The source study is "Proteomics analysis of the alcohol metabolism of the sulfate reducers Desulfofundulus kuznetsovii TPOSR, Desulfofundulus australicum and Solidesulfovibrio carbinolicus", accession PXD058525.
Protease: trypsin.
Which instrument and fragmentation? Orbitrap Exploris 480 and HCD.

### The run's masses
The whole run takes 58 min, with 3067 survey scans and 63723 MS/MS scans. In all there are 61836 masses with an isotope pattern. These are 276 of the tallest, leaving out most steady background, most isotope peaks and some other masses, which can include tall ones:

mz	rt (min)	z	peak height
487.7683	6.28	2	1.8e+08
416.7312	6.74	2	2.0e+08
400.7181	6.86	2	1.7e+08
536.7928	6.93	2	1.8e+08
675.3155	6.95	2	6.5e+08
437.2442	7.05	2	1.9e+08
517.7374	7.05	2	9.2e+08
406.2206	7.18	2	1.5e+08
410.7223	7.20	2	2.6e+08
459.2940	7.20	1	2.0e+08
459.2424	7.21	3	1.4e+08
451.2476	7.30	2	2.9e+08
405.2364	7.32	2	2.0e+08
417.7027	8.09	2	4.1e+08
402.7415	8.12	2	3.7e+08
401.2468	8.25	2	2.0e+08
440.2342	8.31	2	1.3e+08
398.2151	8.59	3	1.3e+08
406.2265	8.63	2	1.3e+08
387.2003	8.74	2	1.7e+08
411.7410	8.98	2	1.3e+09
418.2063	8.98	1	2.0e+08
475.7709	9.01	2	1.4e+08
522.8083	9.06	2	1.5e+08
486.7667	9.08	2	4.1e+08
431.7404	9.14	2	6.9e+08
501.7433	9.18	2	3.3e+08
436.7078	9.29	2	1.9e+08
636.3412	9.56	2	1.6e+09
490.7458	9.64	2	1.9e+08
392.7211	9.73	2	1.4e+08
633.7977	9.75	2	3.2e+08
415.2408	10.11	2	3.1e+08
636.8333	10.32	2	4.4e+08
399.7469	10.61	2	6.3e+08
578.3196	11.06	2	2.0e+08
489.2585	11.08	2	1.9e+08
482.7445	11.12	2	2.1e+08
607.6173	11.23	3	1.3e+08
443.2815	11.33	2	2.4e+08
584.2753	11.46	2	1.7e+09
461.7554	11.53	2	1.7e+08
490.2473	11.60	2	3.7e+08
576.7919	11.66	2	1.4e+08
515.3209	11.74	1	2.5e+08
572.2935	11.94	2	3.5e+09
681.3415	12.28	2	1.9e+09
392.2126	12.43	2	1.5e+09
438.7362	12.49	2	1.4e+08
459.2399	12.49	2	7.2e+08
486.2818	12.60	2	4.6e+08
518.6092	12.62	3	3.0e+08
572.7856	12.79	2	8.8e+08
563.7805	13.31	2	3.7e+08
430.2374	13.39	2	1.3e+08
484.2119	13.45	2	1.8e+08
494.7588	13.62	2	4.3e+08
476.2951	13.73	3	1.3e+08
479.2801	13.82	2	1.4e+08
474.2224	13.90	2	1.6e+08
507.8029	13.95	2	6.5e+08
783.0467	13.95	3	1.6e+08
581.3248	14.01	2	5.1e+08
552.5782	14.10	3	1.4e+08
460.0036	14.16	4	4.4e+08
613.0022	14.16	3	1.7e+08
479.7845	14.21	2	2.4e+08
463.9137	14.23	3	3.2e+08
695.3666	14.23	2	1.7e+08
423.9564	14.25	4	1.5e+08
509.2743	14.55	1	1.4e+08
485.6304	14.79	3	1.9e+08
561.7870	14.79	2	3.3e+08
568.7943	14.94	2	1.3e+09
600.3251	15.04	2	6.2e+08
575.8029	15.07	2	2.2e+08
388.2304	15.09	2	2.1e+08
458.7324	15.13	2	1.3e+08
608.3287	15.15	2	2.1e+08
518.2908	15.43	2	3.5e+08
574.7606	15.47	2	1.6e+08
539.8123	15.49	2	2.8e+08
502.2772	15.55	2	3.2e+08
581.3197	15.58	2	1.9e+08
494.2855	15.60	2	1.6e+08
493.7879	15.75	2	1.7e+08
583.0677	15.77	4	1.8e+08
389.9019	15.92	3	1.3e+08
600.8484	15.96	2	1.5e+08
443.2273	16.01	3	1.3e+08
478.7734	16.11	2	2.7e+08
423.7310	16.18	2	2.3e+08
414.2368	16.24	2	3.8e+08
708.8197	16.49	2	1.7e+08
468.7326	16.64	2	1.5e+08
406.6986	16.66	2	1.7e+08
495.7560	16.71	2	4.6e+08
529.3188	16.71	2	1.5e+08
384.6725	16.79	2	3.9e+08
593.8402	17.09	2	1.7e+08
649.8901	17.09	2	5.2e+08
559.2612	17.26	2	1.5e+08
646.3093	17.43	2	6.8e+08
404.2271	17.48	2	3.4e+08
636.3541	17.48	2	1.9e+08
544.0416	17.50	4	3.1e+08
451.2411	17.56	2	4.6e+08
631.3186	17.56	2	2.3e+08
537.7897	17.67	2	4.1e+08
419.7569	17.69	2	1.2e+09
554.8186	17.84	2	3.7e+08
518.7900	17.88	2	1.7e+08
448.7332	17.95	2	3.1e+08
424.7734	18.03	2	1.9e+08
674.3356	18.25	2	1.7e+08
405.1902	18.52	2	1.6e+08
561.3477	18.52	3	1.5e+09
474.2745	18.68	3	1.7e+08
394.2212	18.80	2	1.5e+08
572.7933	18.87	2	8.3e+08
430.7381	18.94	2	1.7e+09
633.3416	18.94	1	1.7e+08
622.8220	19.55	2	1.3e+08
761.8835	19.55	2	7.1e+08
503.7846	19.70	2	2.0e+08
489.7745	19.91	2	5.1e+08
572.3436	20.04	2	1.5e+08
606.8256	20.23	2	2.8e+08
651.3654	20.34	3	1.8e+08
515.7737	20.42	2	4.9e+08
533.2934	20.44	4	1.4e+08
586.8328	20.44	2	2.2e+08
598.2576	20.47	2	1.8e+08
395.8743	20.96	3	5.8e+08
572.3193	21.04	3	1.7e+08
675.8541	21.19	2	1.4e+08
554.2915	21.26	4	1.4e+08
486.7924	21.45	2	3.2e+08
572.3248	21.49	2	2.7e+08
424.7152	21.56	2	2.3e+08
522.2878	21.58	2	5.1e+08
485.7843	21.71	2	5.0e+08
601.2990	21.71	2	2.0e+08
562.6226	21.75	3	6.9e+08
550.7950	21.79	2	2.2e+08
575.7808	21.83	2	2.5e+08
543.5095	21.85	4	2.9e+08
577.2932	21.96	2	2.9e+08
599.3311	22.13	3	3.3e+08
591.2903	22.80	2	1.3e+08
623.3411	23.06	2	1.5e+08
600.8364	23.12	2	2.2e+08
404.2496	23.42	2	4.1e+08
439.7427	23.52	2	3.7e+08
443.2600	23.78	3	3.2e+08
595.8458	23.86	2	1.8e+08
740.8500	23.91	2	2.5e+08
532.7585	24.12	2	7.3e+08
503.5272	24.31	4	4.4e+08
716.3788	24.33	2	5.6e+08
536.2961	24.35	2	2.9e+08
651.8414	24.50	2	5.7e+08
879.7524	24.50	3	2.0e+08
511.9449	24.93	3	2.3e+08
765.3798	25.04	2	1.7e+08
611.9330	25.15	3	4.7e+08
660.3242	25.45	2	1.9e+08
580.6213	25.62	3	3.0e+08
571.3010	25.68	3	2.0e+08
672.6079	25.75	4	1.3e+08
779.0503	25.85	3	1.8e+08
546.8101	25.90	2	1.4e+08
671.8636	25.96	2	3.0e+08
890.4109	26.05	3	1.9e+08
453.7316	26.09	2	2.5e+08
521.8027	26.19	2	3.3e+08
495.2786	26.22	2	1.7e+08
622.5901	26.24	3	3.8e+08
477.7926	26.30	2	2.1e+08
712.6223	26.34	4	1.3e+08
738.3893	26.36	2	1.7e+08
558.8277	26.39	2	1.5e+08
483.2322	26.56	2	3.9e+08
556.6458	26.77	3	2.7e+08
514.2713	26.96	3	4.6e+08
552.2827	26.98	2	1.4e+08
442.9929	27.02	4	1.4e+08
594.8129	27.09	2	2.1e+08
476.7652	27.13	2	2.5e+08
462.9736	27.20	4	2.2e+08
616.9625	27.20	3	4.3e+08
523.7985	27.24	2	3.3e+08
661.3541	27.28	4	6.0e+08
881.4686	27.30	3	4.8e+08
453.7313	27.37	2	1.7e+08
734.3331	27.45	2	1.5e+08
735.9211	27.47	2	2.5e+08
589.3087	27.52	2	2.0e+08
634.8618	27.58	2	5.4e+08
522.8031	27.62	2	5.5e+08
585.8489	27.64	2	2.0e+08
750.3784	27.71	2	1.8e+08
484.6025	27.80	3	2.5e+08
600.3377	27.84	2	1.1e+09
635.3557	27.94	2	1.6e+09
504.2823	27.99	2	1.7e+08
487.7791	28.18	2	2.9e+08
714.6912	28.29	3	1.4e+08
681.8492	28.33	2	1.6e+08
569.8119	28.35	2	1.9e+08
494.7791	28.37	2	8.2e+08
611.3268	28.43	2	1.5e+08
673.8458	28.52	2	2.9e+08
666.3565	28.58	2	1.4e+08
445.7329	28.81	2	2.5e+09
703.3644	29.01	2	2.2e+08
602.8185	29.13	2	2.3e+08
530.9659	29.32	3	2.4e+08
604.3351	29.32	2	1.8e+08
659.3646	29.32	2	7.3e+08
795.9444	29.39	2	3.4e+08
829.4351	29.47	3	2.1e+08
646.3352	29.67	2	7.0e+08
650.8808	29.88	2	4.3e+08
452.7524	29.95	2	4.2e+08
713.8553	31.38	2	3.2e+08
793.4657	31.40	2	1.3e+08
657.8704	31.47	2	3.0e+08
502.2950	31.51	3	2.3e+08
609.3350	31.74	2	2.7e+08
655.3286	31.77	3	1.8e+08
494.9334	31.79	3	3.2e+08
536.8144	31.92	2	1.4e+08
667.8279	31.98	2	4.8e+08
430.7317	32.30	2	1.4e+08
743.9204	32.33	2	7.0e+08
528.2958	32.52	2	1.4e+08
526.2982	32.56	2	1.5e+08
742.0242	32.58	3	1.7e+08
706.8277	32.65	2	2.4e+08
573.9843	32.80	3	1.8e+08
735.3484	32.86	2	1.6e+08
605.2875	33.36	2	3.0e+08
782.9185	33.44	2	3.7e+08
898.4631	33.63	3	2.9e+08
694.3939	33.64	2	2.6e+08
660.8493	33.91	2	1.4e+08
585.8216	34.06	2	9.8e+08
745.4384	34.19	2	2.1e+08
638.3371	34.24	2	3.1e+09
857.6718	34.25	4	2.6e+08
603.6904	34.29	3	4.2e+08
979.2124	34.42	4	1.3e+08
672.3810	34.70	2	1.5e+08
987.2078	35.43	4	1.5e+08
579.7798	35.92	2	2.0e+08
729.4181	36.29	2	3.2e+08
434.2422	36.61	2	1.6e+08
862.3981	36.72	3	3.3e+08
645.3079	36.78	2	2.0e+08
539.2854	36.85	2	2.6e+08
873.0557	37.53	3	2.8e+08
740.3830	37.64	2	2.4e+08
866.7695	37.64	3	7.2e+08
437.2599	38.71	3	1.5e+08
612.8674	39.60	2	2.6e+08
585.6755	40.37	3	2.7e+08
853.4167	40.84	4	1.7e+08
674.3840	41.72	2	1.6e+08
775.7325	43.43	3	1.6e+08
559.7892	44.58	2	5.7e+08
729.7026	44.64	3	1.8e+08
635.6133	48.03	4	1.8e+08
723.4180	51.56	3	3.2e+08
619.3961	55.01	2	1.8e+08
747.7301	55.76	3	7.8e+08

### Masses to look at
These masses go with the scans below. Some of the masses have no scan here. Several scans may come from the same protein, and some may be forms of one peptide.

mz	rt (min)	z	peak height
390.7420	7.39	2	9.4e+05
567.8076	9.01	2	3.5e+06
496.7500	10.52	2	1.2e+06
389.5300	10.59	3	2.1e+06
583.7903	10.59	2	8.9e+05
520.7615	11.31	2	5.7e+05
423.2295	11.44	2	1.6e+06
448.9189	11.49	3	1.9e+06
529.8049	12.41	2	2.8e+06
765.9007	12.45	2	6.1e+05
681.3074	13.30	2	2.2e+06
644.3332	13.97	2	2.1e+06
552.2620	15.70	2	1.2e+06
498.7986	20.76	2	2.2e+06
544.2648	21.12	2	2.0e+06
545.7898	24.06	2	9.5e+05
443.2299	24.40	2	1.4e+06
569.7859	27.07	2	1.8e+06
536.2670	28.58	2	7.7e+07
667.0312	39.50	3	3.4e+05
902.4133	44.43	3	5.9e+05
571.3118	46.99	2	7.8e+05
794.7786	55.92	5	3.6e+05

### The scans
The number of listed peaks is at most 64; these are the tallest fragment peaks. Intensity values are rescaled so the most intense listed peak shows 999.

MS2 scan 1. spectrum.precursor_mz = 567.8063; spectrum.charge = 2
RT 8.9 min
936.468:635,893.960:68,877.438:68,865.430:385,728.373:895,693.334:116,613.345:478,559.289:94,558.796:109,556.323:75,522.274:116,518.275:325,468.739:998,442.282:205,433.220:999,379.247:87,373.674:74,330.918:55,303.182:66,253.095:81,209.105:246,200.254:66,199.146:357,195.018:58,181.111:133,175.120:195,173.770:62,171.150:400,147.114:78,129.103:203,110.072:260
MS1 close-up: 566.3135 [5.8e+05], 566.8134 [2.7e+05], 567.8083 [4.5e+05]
Labelled peaks:
- Imm-H, 110.072
- a2+, 171.150
- y1+, 175.120
- AH-CO internal, 181.111
- b2+, 199.146
- AH internal, 209.105
- HD internal, 253.095
- y8++, 433.220
- y4+, 442.282
- y9++, 468.739
- y10++, 518.275
- b5+, 522.274
- y5+, 556.323
- parent-H2O++, 558.796
- parent-NH3++, 559.289
- y6+, 613.345
- b7+, 693.334
- y7+, 728.373
- y8+, 865.430
- y9+, 936.468
Shortlist:
#1 VVAHDGNPVAR	99%
Source protein: Hydrogenase formation protein HypD (C3Y92_09740, A0A4P6I150, Solidesulfovibrio carbinolicus)

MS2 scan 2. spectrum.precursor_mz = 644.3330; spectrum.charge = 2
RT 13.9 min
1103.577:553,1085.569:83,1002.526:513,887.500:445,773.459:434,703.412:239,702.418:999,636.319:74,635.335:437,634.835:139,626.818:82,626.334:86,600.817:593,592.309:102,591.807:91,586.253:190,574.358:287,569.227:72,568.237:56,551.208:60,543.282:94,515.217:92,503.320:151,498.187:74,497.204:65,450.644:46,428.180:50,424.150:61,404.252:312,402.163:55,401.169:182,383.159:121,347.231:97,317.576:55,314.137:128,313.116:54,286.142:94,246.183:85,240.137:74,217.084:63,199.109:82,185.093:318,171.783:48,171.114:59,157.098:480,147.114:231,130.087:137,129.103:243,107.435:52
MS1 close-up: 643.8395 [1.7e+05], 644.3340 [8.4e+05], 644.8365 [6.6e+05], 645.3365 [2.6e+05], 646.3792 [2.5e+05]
Labelled peaks:
- y1-H2O+, 129.103
- y1-NH3+, 130.087
- y1+, 147.114
- a2+, 157.098
- AV internal, 171.114
- b2+, 185.093
- PT internal, 199.109
- TD internal, 217.084
- y2+, 246.183
- b3+, 286.142
- PTD internal, 314.137
- y3+, 347.231
- b4-H2O+, 383.159
- b4+, 401.169
- TDNA internal, 402.163
- y4+, 404.252
- PTDN internal, 428.180
- b5-H2O+, 497.204
- b5-NH3+, 498.187
- y5+, 503.320
- b5+, 515.217
- y12-H2O++, 543.282
- b6-H2O+, 568.237
- b6-NH3+, 569.227
- y6+, 574.358
- b6+, 586.253
- y13-H2O++, 591.807
- y13-NH3++, 592.309
- y13++, 600.817
- parent-H2O++, 635.335
- y8+, 702.418
- y9+, 773.459
- y10+, 887.500
- y11+, 1002.526
- y12-H2O+, 1085.569
- y12+, 1103.577
Shortlist:
#1 SPTDNAGAAVGTVK	99%
Source protein: Cytochrome bo(3) ubiquinol oxidase subunit 4 (cyoD, A0A4P6HI75, Solidesulfovibrio carbinolicus)

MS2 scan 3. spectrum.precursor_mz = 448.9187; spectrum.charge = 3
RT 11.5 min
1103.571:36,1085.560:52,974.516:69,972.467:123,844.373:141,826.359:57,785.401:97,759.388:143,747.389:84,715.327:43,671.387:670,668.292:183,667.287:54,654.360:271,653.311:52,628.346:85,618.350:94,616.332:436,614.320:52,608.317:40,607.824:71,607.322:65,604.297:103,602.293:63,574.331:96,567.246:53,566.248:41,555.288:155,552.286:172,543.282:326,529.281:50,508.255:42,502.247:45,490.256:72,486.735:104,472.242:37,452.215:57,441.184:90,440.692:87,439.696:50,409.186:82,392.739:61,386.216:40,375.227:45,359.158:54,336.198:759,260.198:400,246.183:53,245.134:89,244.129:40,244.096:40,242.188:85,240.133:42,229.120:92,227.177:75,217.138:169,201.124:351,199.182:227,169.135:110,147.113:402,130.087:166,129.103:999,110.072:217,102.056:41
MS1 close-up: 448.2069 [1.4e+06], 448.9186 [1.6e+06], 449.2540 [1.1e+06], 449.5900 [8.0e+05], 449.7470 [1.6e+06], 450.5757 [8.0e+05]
Labelled peaks:
- Imm-E, 102.056
- y1-H2O+, 129.103
- y1-NH3+, 130.087
- y1+, 147.113
- b2+, 242.188
- y2+, 260.198
- KDD internal, 359.158
- y3+, 375.227
- y4-H2O+, 472.242
- y4+, 490.256
- b9++, 543.282
- y9++, 552.286
- y10-H2O++, 607.322
- y10-NH3++, 607.824
- y10++, 616.332
- y5+, 618.350
- y6+, 747.389
- y8+, 974.516
- b9+, 1085.560
- y9+, 1103.571
Shortlist:
#1 IKENLEKDDIK	99%
Source protein: 6-phosphofructokinase (C3Y92_04620, A0A4P6HJD3, Solidesulfovibrio carbinolicus)

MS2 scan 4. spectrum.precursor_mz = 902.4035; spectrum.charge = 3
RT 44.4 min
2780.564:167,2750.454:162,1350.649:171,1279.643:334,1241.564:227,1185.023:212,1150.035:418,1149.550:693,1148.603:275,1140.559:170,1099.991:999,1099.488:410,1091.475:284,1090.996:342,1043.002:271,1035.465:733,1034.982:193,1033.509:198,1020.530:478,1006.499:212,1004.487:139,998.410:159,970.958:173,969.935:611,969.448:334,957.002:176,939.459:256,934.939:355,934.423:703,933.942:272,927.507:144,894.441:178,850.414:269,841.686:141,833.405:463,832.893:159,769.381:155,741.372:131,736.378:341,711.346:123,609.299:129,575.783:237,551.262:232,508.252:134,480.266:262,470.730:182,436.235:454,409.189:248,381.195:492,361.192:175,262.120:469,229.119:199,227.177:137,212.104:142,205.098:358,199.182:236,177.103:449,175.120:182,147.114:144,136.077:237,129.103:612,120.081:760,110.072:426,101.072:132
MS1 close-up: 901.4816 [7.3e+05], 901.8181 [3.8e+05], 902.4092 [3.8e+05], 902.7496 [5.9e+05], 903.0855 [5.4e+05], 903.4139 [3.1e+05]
Labelled peaks:
- Imm-Q, 101.072
- Imm-F, 120.081
- y1+, 175.120
- a2+, 177.103
- b2+, 205.098
- b3+, 262.120
- a4+, 381.195
- b4+, 409.189
- y4+, 436.235
- a5+, 480.266
- b5+, 508.252
- y5+, 551.262
- y14++, 711.346
- y7+, 736.378
- y17++, 832.893
- y8-NH3+, 833.405
- y8+, 850.414
- y19++, 933.942
- y20++, 969.448
- y10+, 1020.530
- y21++, 1034.982
- y22-NH3++, 1090.996
- y22++, 1099.488
- y22++ isotope, 1099.991
- y11+, 1148.603
- y12+, 1279.643
- y13+, 1350.649
Shortlist:
#1 GFGFVEMASDGADAAMQGLNGKDFGGR	90%
Source protein: RNA-binding protein (C3Y92_04640, A0A4P6HN59, Solidesulfovibrio carbinolicus)

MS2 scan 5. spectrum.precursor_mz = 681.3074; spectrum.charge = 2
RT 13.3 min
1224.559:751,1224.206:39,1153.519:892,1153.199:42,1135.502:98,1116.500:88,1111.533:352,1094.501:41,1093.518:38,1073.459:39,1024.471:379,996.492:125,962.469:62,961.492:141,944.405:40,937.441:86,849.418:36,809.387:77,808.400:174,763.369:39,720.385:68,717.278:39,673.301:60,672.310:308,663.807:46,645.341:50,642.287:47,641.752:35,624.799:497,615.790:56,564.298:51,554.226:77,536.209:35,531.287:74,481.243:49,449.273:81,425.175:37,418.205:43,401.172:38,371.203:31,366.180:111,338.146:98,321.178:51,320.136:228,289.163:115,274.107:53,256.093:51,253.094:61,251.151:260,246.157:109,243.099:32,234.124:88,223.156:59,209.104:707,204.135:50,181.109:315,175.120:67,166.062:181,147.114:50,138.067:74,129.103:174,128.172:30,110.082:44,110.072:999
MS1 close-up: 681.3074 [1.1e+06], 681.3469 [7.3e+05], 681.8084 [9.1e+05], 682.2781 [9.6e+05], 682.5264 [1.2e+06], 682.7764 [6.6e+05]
Labelled peaks:
- Imm-H, 110.072
- y1+, 175.120
- a2+, 181.109
- b2+, 209.104
- y2+, 289.163
- b3-H2O+, 320.136
- b3+, 338.146
- y3-NH3+, 401.172
- y3+, 418.205
- b4+, 425.175
- y4+, 531.287
- b5-H2O+, 536.209
- b5+, 554.226
- y5+, 645.341
- parent-H2O++, 672.310
- b6+, 717.278
- y6+, 808.400
- y7+, 937.441
- b8+, 944.405
- y8+, 1024.471
- b9+, 1073.459
- y9-H2O+, 1135.502
- y9+, 1153.519
- y10+, 1224.559
Shortlist:
#1 HAESEYNLENR	90%
Source protein: 6-phosphofructokinase (C3Y92_04620, A0A4P6HJD3, Solidesulfovibrio carbinolicus)
Apparently also in the isolation window: IHDFEGVDKSSK [z=2] - y1+ 147.114, b2+ 251.151, y3+ 321.178, b3+ 366.180, y4+ 449.273, y5+ 564.298, b5+ 642.287, y10+ 1111.533

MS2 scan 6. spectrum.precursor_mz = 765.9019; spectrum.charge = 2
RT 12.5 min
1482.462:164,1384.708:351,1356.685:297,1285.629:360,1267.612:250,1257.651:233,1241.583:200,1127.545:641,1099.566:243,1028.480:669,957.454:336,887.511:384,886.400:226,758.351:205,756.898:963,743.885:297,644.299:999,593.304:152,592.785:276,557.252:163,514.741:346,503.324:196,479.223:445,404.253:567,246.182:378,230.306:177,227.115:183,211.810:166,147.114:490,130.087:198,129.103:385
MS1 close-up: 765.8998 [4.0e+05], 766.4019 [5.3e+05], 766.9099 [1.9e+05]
Against scan 2, the neutral mass is about 243.14 Da heavier. Recurring here: scan 2's y1+, y2+, y4+, y5+ and y10+. Moved by the same mass: that scan's b4+ to 644.299 (b6+ here), b5+ to 758.351 (b7+ here).
Labelled peaks:
- y1-H2O+, 129.103
- y1-NH3+, 130.087
- y1+, 147.114
- b2-NH3+, 227.115
- y2+, 246.182
- y4+, 404.253
- b10++, 479.223
- y5+, 503.324
- b11++, 514.741
- b13++, 592.785
- b6+, 644.299
- parent-H2O++, 756.898
- b7+, 758.351
- b9+, 886.400
- y10+, 887.511
- b10+, 957.454
- b11+, 1028.480
- b12+, 1127.545
- b14-H2O+, 1267.612
- b14+, 1285.629
- b15+, 1384.708
Shortlist:
#1 SRSPTDNAGAAVGTVK	99%
Source protein: Cytochrome bo(3) ubiquinol oxidase subunit 4 (cyoD, A0A4P6HI75, Solidesulfovibrio carbinolicus)

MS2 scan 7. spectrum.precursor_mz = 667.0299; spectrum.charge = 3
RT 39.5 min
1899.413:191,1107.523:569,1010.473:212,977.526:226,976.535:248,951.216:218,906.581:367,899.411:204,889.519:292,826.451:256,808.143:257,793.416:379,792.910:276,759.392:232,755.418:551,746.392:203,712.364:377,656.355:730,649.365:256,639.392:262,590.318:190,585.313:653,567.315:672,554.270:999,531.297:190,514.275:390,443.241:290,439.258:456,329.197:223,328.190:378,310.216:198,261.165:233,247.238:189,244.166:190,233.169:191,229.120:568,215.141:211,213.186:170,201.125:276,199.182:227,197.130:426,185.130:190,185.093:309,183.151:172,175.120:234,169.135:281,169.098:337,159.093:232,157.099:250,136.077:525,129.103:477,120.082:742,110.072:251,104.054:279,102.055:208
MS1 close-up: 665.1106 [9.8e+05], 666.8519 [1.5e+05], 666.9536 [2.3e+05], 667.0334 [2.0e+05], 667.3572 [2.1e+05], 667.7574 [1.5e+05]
Labelled peaks:
- Imm-E, 102.055
- Imm-Y, 136.077
- y1+, 175.120
- a2+, 201.125
- b2+, 229.120
- b3+, 328.190
- y3+, 329.197
- y4+, 443.241
- y5+, 514.275
- PVDALA internal, 567.315
- y6+, 585.313
- b5+, 590.318
- y7+, 656.355
- y8+, 755.418
- y9+, 826.451
Shortlist:
#1 VEVVYSPVDALAVAAANPGR picked at isotope +1	99%
Source protein: Hydrogenase formation protein HypD (C3Y92_09740, A0A4P6I150, Solidesulfovibrio carbinolicus)

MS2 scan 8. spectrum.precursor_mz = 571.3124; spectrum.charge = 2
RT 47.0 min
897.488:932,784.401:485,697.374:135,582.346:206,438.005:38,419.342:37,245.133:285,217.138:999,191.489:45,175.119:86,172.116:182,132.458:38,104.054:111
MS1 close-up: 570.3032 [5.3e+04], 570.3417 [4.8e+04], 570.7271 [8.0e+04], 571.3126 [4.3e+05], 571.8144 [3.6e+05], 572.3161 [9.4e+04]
Labelled peaks:
- Imm-M, 104.054
- y1+, 175.119
- a2+, 217.138
- b2+, 245.133
- y4+, 582.346
- y5+, 697.374
- y6+, 784.401
- y7+, 897.488
Shortlist:
#1 MILSDFLFR	99%
Source protein: 6-phosphofructokinase (C3Y92_04620, A0A4P6HJD3, Solidesulfovibrio carbinolicus)

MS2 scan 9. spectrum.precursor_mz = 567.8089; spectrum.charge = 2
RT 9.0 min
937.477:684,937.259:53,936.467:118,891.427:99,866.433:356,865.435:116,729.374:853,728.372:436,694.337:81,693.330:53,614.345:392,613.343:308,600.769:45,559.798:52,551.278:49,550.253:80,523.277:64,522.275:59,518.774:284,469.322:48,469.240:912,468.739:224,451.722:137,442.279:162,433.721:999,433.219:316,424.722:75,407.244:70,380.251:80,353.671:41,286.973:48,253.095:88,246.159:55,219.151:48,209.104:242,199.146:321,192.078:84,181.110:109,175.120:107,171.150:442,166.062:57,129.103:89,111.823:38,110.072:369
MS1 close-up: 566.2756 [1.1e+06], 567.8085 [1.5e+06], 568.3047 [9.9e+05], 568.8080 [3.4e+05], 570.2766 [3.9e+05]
Same precursor as scan 1 and at about the same time. Shared peaks include scan 1's y1+, y4+, y6+, y7+, y8+, y8++, y9+ and y9++.
Labelled peaks:
- Imm-H, 110.072
- a2+, 171.150
- y1+, 175.120
- b2+, 199.146
- y2+, 246.159
- b4+, 407.244
- y8++, 433.219
- y4+, 442.279
- y9++, 468.739
- b5+, 522.275
- y6+, 613.343
- b7+, 693.330
- y7+, 728.372
- y8+, 865.435
- y9+, 936.467
Shortlist:
#1 VVAHDGNPVAR	99%
Source protein: Hydrogenase formation protein HypD (C3Y92_09740, A0A4P6I150, Solidesulfovibrio carbinolicus)

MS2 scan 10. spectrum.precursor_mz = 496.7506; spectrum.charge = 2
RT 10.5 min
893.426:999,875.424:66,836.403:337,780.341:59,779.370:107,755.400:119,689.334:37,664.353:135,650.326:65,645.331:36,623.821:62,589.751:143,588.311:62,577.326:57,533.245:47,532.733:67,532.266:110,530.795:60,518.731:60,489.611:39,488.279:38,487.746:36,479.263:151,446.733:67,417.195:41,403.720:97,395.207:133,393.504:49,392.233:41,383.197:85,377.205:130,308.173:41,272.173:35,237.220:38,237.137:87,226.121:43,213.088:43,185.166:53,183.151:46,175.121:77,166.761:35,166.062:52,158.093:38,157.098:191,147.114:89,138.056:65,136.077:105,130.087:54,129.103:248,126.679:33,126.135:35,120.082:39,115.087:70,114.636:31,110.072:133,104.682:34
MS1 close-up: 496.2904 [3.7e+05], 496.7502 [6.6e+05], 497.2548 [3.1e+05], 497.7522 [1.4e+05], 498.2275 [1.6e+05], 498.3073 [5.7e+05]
Labelled peaks:
- a2+, 129.103
- y1-NH3+, 130.087
- y1+, 147.114
- b2+, 157.098
- y3+, 377.205
- parent-H2O++, 487.746
- y5+, 577.326
- y6+, 664.353
- y8+, 836.403
- y9+, 893.426
Shortlist:
#1 VGGDSSLTEK	99%
Source protein: 6-phosphofructokinase (C3Y92_04620, A0A4P6HJD3, Solidesulfovibrio carbinolicus)

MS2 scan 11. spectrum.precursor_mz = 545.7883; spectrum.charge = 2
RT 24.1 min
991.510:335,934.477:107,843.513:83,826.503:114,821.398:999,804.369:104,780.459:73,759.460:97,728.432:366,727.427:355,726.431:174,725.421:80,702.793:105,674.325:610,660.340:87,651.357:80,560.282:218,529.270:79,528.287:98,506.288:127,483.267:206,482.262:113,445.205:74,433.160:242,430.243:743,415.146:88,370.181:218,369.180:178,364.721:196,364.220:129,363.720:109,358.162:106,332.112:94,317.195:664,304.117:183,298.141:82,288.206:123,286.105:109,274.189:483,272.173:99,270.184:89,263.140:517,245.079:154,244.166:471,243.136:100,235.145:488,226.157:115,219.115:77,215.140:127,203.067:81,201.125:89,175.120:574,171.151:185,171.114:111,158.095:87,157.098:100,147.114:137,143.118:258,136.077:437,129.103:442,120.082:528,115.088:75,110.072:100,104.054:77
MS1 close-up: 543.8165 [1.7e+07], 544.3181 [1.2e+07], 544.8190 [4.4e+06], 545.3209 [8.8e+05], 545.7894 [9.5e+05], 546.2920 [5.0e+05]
Labelled peaks:
- Imm-F, 120.082
- a2+, 129.103
- b2+, 157.098
- y1-NH3+, 158.095
- y1+, 175.120
- b3+, 270.184
- y2+, 274.189
- y5+, 560.282
- y6+, 674.325
- y7-NH3+, 804.369
- y7+, 821.398
- y8+, 934.477
- y9+, 991.510
Shortlist:
#1 VGIFNNGDVR	99%
Source protein: 6-phosphofructokinase (C3Y92_04620, A0A4P6HJD3, Solidesulfovibrio carbinolicus)

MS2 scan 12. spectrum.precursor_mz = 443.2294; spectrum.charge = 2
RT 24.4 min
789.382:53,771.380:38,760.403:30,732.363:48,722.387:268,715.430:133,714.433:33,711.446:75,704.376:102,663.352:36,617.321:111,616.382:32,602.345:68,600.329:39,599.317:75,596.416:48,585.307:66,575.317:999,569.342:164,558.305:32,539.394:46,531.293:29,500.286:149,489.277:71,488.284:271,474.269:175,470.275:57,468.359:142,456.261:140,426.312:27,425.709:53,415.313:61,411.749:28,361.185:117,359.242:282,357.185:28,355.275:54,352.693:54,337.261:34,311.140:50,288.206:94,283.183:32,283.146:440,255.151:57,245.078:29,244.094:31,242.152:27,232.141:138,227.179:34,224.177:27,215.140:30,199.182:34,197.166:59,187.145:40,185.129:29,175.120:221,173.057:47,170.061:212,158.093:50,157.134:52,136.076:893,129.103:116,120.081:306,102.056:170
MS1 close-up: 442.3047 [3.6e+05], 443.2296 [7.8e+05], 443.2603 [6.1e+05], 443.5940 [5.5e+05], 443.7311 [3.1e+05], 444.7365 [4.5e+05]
Labelled peaks:
- Imm-E, 102.056
- Imm-F, 120.081
- Imm-Y, 136.076
- y1-NH3+, 158.093
- y1+, 175.120
- TL-CO internal, 187.145
- TL internal, 215.140
- y2+, 232.141
- a2+, 283.146
- b2+, 311.140
- y6-H2O++, 352.693
- y3+, 361.185
- y4-H2O+, 456.261
- y4+, 474.269
- y5+, 575.317
- y6-H2O+, 704.376
- y6+, 722.387
Shortlist:
#1 YFTLEGR	99%
Source protein: Fe-S oxidoreductase (SAMN02745218_01401, A0A1M4YP39, Desulfofundulus australicus)
Apparently also in the isolation window: KLLLAGDEEALR [z=3] - y2+ 288.206, y3+ 359.242, b4+ 468.359, y4+ 488.284, b5+ 539.394, b6+ 596.416, b7+ 711.446, y7+ 789.382

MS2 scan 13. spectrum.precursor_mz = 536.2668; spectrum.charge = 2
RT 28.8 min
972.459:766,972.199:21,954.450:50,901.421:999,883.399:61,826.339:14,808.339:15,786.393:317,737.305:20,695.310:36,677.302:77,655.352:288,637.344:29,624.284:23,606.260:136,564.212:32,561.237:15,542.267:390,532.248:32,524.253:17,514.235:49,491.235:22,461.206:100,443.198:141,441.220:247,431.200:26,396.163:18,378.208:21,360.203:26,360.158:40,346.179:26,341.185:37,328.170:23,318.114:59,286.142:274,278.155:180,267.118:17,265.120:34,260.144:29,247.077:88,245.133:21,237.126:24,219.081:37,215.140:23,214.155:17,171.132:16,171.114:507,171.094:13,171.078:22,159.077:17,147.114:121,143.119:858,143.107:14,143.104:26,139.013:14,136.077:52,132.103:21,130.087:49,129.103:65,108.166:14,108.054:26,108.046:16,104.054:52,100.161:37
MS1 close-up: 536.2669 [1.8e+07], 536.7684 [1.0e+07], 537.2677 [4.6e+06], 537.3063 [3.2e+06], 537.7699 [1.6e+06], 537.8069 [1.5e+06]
Labelled peaks:
- Imm-M, 104.054
- y1-H2O+, 129.103
- y1-NH3+, 130.087
- Imm-Y, 136.077
- a2+, 143.119
- y1+, 147.114
- b2+, 171.114
- LT internal, 215.140
- DM-CO internal, 219.081
- TY-CO internal, 237.126
- ML internal, 245.133
- DM internal, 247.077
- y2-H2O+, 260.144
- TY internal, 265.120
- y2+, 278.155
- b3+, 286.142
- ADM internal, 318.114
- MLT-H2O internal, 328.170
- MLT internal, 346.179
- DML internal, 360.158
- LTY internal, 378.208
- TYM internal, 396.163
- ADML internal, 431.200
- y3+, 441.220
- DMLT internal, 461.206
- y4-H2O+, 524.253
- y4+, 542.267
- y5-H2O+, 637.344
- y5+, 655.352
- y6+, 786.393
- y7+, 901.421
- y8-H2O+, 954.450
- y8+, 972.459
Shortlist:
#1 VADMLTYMK	99%
Source protein: MBL fold metallo-hydrolase (C3Y92_04040, A0A4P6HJ40, Solidesulfovibrio carbinolicus)

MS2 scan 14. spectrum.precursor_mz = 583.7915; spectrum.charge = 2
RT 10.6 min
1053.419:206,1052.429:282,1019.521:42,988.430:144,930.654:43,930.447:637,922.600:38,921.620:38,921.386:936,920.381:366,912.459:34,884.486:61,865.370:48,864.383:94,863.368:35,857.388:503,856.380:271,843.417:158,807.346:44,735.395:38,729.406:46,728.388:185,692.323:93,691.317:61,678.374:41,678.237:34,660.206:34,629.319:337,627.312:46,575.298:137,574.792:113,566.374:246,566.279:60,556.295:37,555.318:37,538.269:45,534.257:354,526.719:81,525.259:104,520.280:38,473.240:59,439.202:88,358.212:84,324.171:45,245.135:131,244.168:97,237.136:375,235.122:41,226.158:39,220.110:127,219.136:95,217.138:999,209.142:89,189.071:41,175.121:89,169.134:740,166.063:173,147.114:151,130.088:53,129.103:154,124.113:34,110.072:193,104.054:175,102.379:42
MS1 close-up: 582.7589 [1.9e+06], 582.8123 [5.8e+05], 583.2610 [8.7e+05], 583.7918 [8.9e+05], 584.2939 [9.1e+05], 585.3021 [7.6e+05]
Labelled peaks:
- Imm-H, 110.072
- y1+, 175.121
- a2+, 209.142
- b2+, 237.136
- b3+, 324.171
- b4+, 439.202
- y9-H2O++, 525.259
- y9++, 534.257
- b5+, 538.269
- parent-H2O++, 574.792
- parent-H2O++ isotope, 575.298
- y5+, 629.319
- y6+, 728.388
- y7+, 843.417
- y8+, 930.447
Shortlist:
#1 VHSDVPHYGR	99%
Source protein: 6-phosphofructokinase (C3Y92_04620, A0A4P6HJD3, Solidesulfovibrio carbinolicus)
Apparently also in the isolation window: IMGGDAM(+15.99)DNPK [z=2] - y1+ 147.114, y2+ 244.168, b2+ 245.135, y3+ 358.212, y4+ 473.240, y6+ 691.317, y8+ 863.368, y9+ 920.381

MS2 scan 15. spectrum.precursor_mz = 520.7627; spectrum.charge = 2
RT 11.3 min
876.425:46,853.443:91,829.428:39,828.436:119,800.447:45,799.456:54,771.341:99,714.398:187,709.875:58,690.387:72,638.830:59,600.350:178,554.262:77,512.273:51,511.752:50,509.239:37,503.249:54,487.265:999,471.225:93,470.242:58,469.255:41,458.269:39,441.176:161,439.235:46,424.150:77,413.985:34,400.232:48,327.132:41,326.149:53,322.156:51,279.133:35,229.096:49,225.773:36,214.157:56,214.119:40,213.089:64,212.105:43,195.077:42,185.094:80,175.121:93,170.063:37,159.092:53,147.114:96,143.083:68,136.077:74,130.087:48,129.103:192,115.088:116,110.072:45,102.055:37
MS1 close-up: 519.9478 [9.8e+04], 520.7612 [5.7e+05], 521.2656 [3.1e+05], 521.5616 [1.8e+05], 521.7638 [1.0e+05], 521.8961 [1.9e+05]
Labelled peaks:
- y1+, 175.121
- a2+, 185.094
- b2-H2O+, 195.077
- PN internal, 212.105
- b2+, 213.089
- NN internal, 229.096
- PNN internal, 326.149
- b3+, 327.132
- b4-NH3+, 424.150
- PNNI internal, 439.235
- b4+, 441.176
- y4-H2O+, 469.255
- y4-NH3+, 470.242
- y4+, 487.265
- parent-H2O++, 511.752
- b5+, 554.262
- y5+, 600.350
- y6+, 714.398
- y7+, 828.436
Shortlist:
#1 DPNNIPTNR	99%
Source protein: Fe-S oxidoreductase (SAMN02745218_01401, A0A1M4YP39, Desulfofundulus australicus)

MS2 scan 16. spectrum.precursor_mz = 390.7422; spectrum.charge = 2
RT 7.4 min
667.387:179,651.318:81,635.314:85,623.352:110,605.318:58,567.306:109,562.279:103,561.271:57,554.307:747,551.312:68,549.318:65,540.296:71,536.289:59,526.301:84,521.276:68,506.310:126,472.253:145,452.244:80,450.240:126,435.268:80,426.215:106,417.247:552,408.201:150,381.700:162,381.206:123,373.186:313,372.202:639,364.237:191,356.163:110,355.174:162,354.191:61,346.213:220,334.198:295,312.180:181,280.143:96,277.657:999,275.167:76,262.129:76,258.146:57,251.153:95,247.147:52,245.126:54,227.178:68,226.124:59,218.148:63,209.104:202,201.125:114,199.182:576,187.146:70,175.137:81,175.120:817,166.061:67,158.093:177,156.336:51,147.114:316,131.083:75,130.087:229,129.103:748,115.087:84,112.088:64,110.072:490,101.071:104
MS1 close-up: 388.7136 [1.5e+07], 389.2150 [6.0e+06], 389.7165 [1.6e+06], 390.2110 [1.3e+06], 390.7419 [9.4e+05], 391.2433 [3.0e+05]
Labelled peaks:
- Imm-Q, 101.071
- Imm-H, 110.072
- y1-H2O+, 129.103
- y1-NH3+, 130.087
- y1+, 147.114
- a2+, 199.182
- HA internal, 209.104
- b2+, 227.178
- LH internal, 251.153
- y2-NH3+, 258.146
- y2+, 275.167
- y5++, 277.657
- HAA internal, 280.143
- y6++, 334.198
- y3+, 346.213
- b3+, 364.237
- HAAQ internal, 408.201
- y4+, 417.247
- b4+, 435.268
- b5+, 506.310
- y5+, 554.307
- y6+, 667.387
Shortlist:
#1 LLHAAQK	99%
Source protein: Fe-S oxidoreductase (SAMN02745218_01401, A0A1M4YP39, Desulfofundulus australicus)

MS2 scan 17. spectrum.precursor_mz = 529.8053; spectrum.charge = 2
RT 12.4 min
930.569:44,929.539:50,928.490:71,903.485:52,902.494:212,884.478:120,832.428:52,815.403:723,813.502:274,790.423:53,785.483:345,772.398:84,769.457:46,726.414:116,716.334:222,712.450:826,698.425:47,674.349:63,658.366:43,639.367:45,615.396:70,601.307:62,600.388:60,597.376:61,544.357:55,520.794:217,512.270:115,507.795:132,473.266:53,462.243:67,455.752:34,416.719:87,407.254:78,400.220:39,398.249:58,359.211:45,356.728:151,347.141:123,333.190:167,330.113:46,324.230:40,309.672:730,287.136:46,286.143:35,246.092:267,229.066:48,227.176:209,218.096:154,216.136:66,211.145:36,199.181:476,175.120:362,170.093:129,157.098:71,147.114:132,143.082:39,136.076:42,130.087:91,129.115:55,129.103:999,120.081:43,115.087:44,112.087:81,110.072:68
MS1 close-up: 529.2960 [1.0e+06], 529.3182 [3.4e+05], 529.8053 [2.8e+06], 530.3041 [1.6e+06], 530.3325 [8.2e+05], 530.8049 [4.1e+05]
Labelled peaks:
- Imm-R-NH3, 112.087
- Imm-R, 129.115
- y1+, 175.120
- a2+, 199.181
- b2+, 227.176
- y5++, 309.672
- y3+, 333.190
- y7++, 416.719
- y8++, 473.266
- parent-H2O++, 520.794
- b5+, 597.376
- y5-NH3+, 601.307
- a6+, 698.425
- y6-NH3+, 716.334
- b6+, 726.414
- y7-NH3+, 815.403
- y7+, 832.428
- b8+, 884.478
- y8-NH3+, 928.490
Shortlist:
#1 LIVDRETGR	98%
Source protein: RNA-binding protein (C3Y92_04640, A0A4P6HN59, Solidesulfovibrio carbinolicus)

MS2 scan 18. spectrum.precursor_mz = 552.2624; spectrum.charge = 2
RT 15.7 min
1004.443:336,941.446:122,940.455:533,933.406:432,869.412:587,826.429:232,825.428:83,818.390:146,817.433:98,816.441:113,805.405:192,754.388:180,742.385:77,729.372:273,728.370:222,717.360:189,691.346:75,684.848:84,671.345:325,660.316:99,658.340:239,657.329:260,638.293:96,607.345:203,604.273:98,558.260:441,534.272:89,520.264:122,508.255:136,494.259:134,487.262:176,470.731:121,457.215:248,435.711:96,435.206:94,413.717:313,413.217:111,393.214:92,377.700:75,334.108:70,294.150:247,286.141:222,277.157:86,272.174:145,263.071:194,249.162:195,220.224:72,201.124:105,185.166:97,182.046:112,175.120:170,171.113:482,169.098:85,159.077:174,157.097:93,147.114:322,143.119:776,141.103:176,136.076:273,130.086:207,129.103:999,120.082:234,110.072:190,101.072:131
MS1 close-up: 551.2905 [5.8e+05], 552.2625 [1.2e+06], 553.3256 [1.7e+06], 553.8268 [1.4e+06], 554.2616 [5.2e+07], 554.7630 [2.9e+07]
Relative to scan 13, this peptide measures about 31.99 Da heavier. Recurring here: that scan's b2+, b3+ and y1+. Shifted by that mass: scan 13's y6+ to 818.390, y7+ to 933.406, y8+ to 1004.443.
Labelled peaks:
- y1-H2O+, 129.103
- y1-NH3+, 130.086
- Imm-Y, 136.076
- a2+, 143.119
- y1+, 147.114
- b2+, 171.113
- b3+, 286.141
- y2+, 294.150
- ADM(+15.99) internal, 334.108
- y3-CH4SO+, 393.214
- y3+, 457.215
- y4-CH4SO+, 494.259
- parent-CH4SO++, 520.264
- y4+, 558.260
- y5-CH4SO+, 607.345
- y5+, 671.345
- y6-CH4SO+, 754.388
- y6+, 818.390
- y7-CH4SO+, 869.412
- y7+, 933.406
- y8+, 1004.443
Shortlist:
#1 VADM(+15.99)LTYM(+15.99)K	99%
Source protein: MBL fold metallo-hydrolase (C3Y92_04040, A0A4P6HJ40, Solidesulfovibrio carbinolicus)

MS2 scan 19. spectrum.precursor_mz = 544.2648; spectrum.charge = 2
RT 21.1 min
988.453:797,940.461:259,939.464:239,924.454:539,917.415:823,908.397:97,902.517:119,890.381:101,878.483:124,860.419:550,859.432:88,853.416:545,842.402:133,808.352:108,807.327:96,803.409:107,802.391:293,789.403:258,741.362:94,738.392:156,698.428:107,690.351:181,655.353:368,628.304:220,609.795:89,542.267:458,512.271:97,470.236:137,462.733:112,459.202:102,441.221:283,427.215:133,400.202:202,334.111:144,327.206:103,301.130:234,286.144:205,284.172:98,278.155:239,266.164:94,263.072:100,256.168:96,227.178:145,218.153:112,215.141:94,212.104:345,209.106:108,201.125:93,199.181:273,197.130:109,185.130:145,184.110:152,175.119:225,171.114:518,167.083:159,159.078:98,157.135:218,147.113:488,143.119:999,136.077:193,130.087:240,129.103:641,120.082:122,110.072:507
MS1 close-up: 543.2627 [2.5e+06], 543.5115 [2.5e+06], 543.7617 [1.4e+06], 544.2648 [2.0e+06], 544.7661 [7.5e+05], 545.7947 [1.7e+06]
Relative to scan 18, the neutral mass is about 16.00 Da lighter. Shared peaks include scan 18's b2+, b3+ and y1+. Moved by the same mass: that scan's y2+ to 278.155, y3+ to 441.221, y4+ to 542.267, y5+ to 655.353, y6+ to 802.391.
Labelled peaks:
- y1-H2O+, 129.103
- y1-NH3+, 130.087
- Imm-Y, 136.077
- a2+, 143.119
- y1+, 147.113
- b2+, 171.114
- y2+, 278.155
- b3+, 286.144
- ADM(+15.99) internal, 334.111
- y3+, 441.221
- y4+, 542.267
- y5+, 655.353
- y6-CH4SO+, 738.392
- y6+, 802.391
- y7-CH4SO+, 853.416
- y7+, 917.415
- y8-CH4SO+, 924.454
- y8+, 988.453
Shortlist:
#1 VADM(+15.99)LTYMK	99%
Source protein: MBL fold metallo-hydrolase (C3Y92_04040, A0A4P6HJ40, Solidesulfovibrio carbinolicus)
Apparently also in the isolation window: YHVYDETIPNPTDENVHK [z=4] - y2+ 284.172, b2+ 301.130, b3+ 400.202, y6+ 741.362, y7+ 842.402, y8+ 939.464

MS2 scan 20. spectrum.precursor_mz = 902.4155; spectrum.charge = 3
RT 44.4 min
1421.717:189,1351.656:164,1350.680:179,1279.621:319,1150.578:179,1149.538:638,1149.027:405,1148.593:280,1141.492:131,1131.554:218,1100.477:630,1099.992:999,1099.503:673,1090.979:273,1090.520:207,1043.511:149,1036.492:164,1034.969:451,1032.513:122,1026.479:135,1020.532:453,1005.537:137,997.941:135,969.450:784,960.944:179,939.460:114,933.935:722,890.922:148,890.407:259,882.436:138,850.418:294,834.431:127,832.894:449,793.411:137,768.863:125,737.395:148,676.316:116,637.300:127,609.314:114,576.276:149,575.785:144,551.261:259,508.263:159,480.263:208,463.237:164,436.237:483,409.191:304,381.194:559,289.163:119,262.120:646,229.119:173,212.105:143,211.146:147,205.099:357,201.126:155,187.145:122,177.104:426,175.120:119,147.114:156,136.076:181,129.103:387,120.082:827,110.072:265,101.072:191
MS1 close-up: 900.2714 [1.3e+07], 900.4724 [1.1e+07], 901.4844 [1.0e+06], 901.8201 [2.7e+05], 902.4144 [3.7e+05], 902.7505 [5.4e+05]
Same precursor as scan 4 and at about the same time. Shared peaks include scan 4's y10+, y11+, y12+, y17++, y19++, y20++, y21++ and y22++.
Labelled peaks:
- Imm-Q, 101.072
- Imm-F, 120.082
- y1+, 175.120
- a2+, 177.104
- VE-CO internal, 201.126
- b2+, 205.099
- VE internal, 229.119
- b3+, 262.120
- y3+, 289.163
- a4+, 381.194
- b4+, 409.191
- y4+, 436.237
- a5+, 480.263
- b5+, 508.263
- y5+, 551.261
- b6+, 637.300
- y15++, 768.863
- y17++, 832.894
- y8+, 850.418
- y18++, 890.407
- y19++, 933.935
- y20-NH3++, 960.944
- y20++, 969.450
- y10+, 1020.532
- y21++, 1034.969
- y22-NH3++, 1090.979
- y22++, 1099.503
- y11-NH3+, 1131.554
- y11+, 1148.593
- y23++, 1149.027
- y23++ isotope, 1149.538
- y12+, 1279.621
- y13+, 1350.680
- y14+, 1421.717
Shortlist:
#1 GFGFVEMASDGADAAMQGLNGKDFGGR	99%
Source protein: RNA-binding protein (C3Y92_04640, A0A4P6HN59, Solidesulfovibrio carbinolicus)

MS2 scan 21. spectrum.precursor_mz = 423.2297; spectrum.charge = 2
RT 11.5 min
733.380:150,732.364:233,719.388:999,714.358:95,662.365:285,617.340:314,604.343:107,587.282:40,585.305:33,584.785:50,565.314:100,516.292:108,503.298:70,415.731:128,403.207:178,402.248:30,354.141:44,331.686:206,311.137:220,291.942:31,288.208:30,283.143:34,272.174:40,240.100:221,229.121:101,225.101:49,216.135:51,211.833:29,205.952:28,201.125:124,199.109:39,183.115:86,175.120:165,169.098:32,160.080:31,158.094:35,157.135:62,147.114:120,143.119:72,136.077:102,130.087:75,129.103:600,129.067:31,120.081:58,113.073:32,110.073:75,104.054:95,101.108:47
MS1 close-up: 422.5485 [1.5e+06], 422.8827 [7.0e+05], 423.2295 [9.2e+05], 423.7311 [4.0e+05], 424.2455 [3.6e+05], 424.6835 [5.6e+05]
Labelled peaks:
- y1-NH3+, 158.094
- y1+, 175.120
- a2+, 201.125
- b2+, 229.121
- y3+, 403.207
- y4+, 516.292
- y5+, 617.340
- y6-H2O+, 714.358
- y6+, 732.364
Shortlist:
#1 LDTLNNR	98%
Source protein: 6-phosphofructokinase (C3Y92_04620, A0A4P6HJD3, Solidesulfovibrio carbinolicus)

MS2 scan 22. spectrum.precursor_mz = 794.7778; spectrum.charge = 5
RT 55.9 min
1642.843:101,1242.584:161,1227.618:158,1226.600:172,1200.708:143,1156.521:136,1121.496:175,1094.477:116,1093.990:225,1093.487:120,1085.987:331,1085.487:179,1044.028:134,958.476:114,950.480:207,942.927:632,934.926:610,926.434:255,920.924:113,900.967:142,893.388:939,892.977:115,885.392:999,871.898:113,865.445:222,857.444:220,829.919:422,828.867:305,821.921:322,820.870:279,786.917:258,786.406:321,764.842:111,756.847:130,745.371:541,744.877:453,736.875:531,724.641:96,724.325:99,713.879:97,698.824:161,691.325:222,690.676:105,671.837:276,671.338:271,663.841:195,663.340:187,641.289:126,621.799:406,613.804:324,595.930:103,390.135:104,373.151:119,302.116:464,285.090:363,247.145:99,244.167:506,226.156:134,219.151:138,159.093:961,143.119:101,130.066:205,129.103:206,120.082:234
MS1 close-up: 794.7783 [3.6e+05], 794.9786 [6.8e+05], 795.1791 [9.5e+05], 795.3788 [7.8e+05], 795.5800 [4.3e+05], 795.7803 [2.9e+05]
Labelled peaks:
- Imm-F, 120.082
- y1-H2O+, 129.103
- Imm-W, 159.093
- y2-H2O+, 226.156
- y2+, 244.167
- WDA internal, 373.151
- MEE internal, 390.135
- b15+++, 595.930
- y12++, 613.804
- y13++, 663.340
- y13++ isotope, 663.841
- b12++, 698.824
- y14++, 736.875
- y15++, 786.406
- y16++, 821.921
- b14++, 828.867
- y17++, 857.444
- y18++, 892.977
- b15++, 893.388
- b16++, 942.927
- y19++, 950.480
- b18++, 1093.487
- b18++ isotope, 1093.990
- y12+, 1226.600
- y16+, 1642.843
Shortlist:
#1 LM(+15.99)NLHAFDHSDVMEEVWDAAAVFVGSATHNNGMLPK	40%
#2 LMNLHAFDHSDVM(+15.99)EEVWDAAAVFVGSATHNNGMLPK	30%
#3 LMNLHAFDHSDVMEEVWDAAAVFVGSATHNNGM(+15.99)LPK	20%
Same sequence; the site is what is uncertain.
Source protein: MBL fold metallo-hydrolase (C3Y92_04040, A0A4P6HJ40, Solidesulfovibrio carbinolicus)

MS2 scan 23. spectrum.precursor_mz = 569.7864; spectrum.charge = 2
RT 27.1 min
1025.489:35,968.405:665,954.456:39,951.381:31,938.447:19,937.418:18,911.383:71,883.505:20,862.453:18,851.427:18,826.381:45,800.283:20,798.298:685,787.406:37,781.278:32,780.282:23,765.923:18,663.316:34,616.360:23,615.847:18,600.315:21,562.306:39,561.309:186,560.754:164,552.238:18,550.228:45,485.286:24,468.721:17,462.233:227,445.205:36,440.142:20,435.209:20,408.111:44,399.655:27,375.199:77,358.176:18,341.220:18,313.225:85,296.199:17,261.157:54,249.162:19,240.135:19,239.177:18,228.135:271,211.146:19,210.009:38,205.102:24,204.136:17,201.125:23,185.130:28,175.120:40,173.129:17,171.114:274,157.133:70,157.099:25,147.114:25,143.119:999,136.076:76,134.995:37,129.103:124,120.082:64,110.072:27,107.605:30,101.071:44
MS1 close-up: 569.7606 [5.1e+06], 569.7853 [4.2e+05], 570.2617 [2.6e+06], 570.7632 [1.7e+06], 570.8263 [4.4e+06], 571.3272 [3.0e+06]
Labelled peaks:
- Imm-Q, 101.071
- Imm-Y, 136.076
- a2+, 157.133
- y1+, 175.120
- b2+, 185.130
- y3+, 435.209
- y7-H2O++, 468.721
- y4+, 550.228
- y5+, 663.316
- y6+, 826.381
- y7-NH3+, 937.418
Shortlist:
#1 AIQYLDEMR	90%
Source protein: Fe-S oxidoreductase (SAMN02745218_01401, A0A1M4YP39, Desulfofundulus australicus)

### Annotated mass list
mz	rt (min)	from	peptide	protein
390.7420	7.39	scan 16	LLHAAQK	Fe-S oxidoreductase (A0A1M4YP39)
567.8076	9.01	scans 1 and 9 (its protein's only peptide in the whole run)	VVAHDGNPVAR	Hydrogenase formation protein HypD (A0A4P6I150) (rests on one peptide)
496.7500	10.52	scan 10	VGGDSSLTEK	6-phosphofructokinase (A0A4P6HJD3)
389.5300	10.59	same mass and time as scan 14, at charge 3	VHSDVPHYGR	6-phosphofructokinase (A0A4P6HJD3)
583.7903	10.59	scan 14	VHSDVPHYGR	6-phosphofructokinase (A0A4P6HJD3)
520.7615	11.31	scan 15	DPNNIPTNR	Fe-S oxidoreductase (A0A1M4YP39)
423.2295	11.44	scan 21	LDTLNNR	6-phosphofructokinase (A0A4P6HJD3)
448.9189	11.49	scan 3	IKENLEKDDIK	6-phosphofructokinase (A0A4P6HJD3)
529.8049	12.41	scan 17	LIVDRETGR	RNA-binding protein (A0A4P6HN59)
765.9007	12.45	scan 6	SRSPTDNAGAAVGTVK	cyoD
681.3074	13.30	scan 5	HAESEYNLENR	6-phosphofructokinase (A0A4P6HJD3)
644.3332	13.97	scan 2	SPTDNAGAAVGTVK	cyoD
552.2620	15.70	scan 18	VADM(+15.99)LTYM(+15.99)K	MBL fold metallo-hydrolase (A0A4P6HJ40)
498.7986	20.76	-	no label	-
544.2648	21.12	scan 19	VADM(+15.99)LTYMK	MBL fold metallo-hydrolase (A0A4P6HJ40)
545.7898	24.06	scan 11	VGIFNNGDVR	6-phosphofructokinase (A0A4P6HJD3)
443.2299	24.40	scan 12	YFTLEGR	Fe-S oxidoreductase (A0A1M4YP39)
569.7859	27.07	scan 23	AIQYLDEMR	Fe-S oxidoreductase (A0A1M4YP39)
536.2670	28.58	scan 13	VADMLTYMK	MBL fold metallo-hydrolase (A0A4P6HJ40)
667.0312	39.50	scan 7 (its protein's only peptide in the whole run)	VEVVYSPVDALAVAAANPGR picked at isotope +1	Hydrogenase formation protein HypD (A0A4P6I150) (rests on one peptide)
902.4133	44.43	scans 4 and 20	GFGFVEMASDGADAAMQGLNGKDFGGR	RNA-binding protein (A0A4P6HN59)
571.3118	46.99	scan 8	MILSDFLFR	6-phosphofructokinase (A0A4P6HJD3)
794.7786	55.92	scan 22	LM(+15.99)NLHAFDHSDVMEEVWDAAAVFVGSATHNNGMLPK (site uncertain)	MBL fold metallo-hydrolase (A0A4P6HJ40)

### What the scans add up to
- Scans 1, 7 and 9: 2 peptides of Hydrogenase formation protein HypD (C3Y92_09740, A0A4P6I150, Solidesulfovibrio carbinolicus). These scans cover residues 113-132 and 251-261 of its 363 residues.
- Scans 2 and 6: 2 peptides of Cytochrome bo(3) ubiquinol oxidase subunit 4 (cyoD, A0A4P6HI75, Solidesulfovibrio carbinolicus). These scans cover residues 2-17 of its 107 residues.
- Scans 3, 5, 8, 10, 11, 14 and 21: 7 peptides of 6-phosphofructokinase (C3Y92_04620, A0A4P6HJD3, Solidesulfovibrio carbinolicus). These scans cover residues 26-46, 178-184, 190-199, 217-237 and 365-373 of its 405 residues.
- Scans 4, 17 and 20: 2 peptides of RNA-binding protein (C3Y92_04640, A0A4P6HN59, Solidesulfovibrio carbinolicus). These scans cover residues 34-42 and 45-71 of its 97 residues.
- Scans 12, 15, 16 and 23: 4 peptides of Fe-S oxidoreductase (SAMN02745218_01401, A0A1M4YP39, Desulfofundulus australicus). These scans cover residues 35-43, 74-82, 93-99 and 272-278 of its 460 residues.
- Scans 13, 18, 19 and 22: 2 peptides of MBL fold metallo-hydrolase (C3Y92_04040, A0A4P6HJ40, Solidesulfovibrio carbinolicus). These scans cover residues 286-330 of its 402 residues.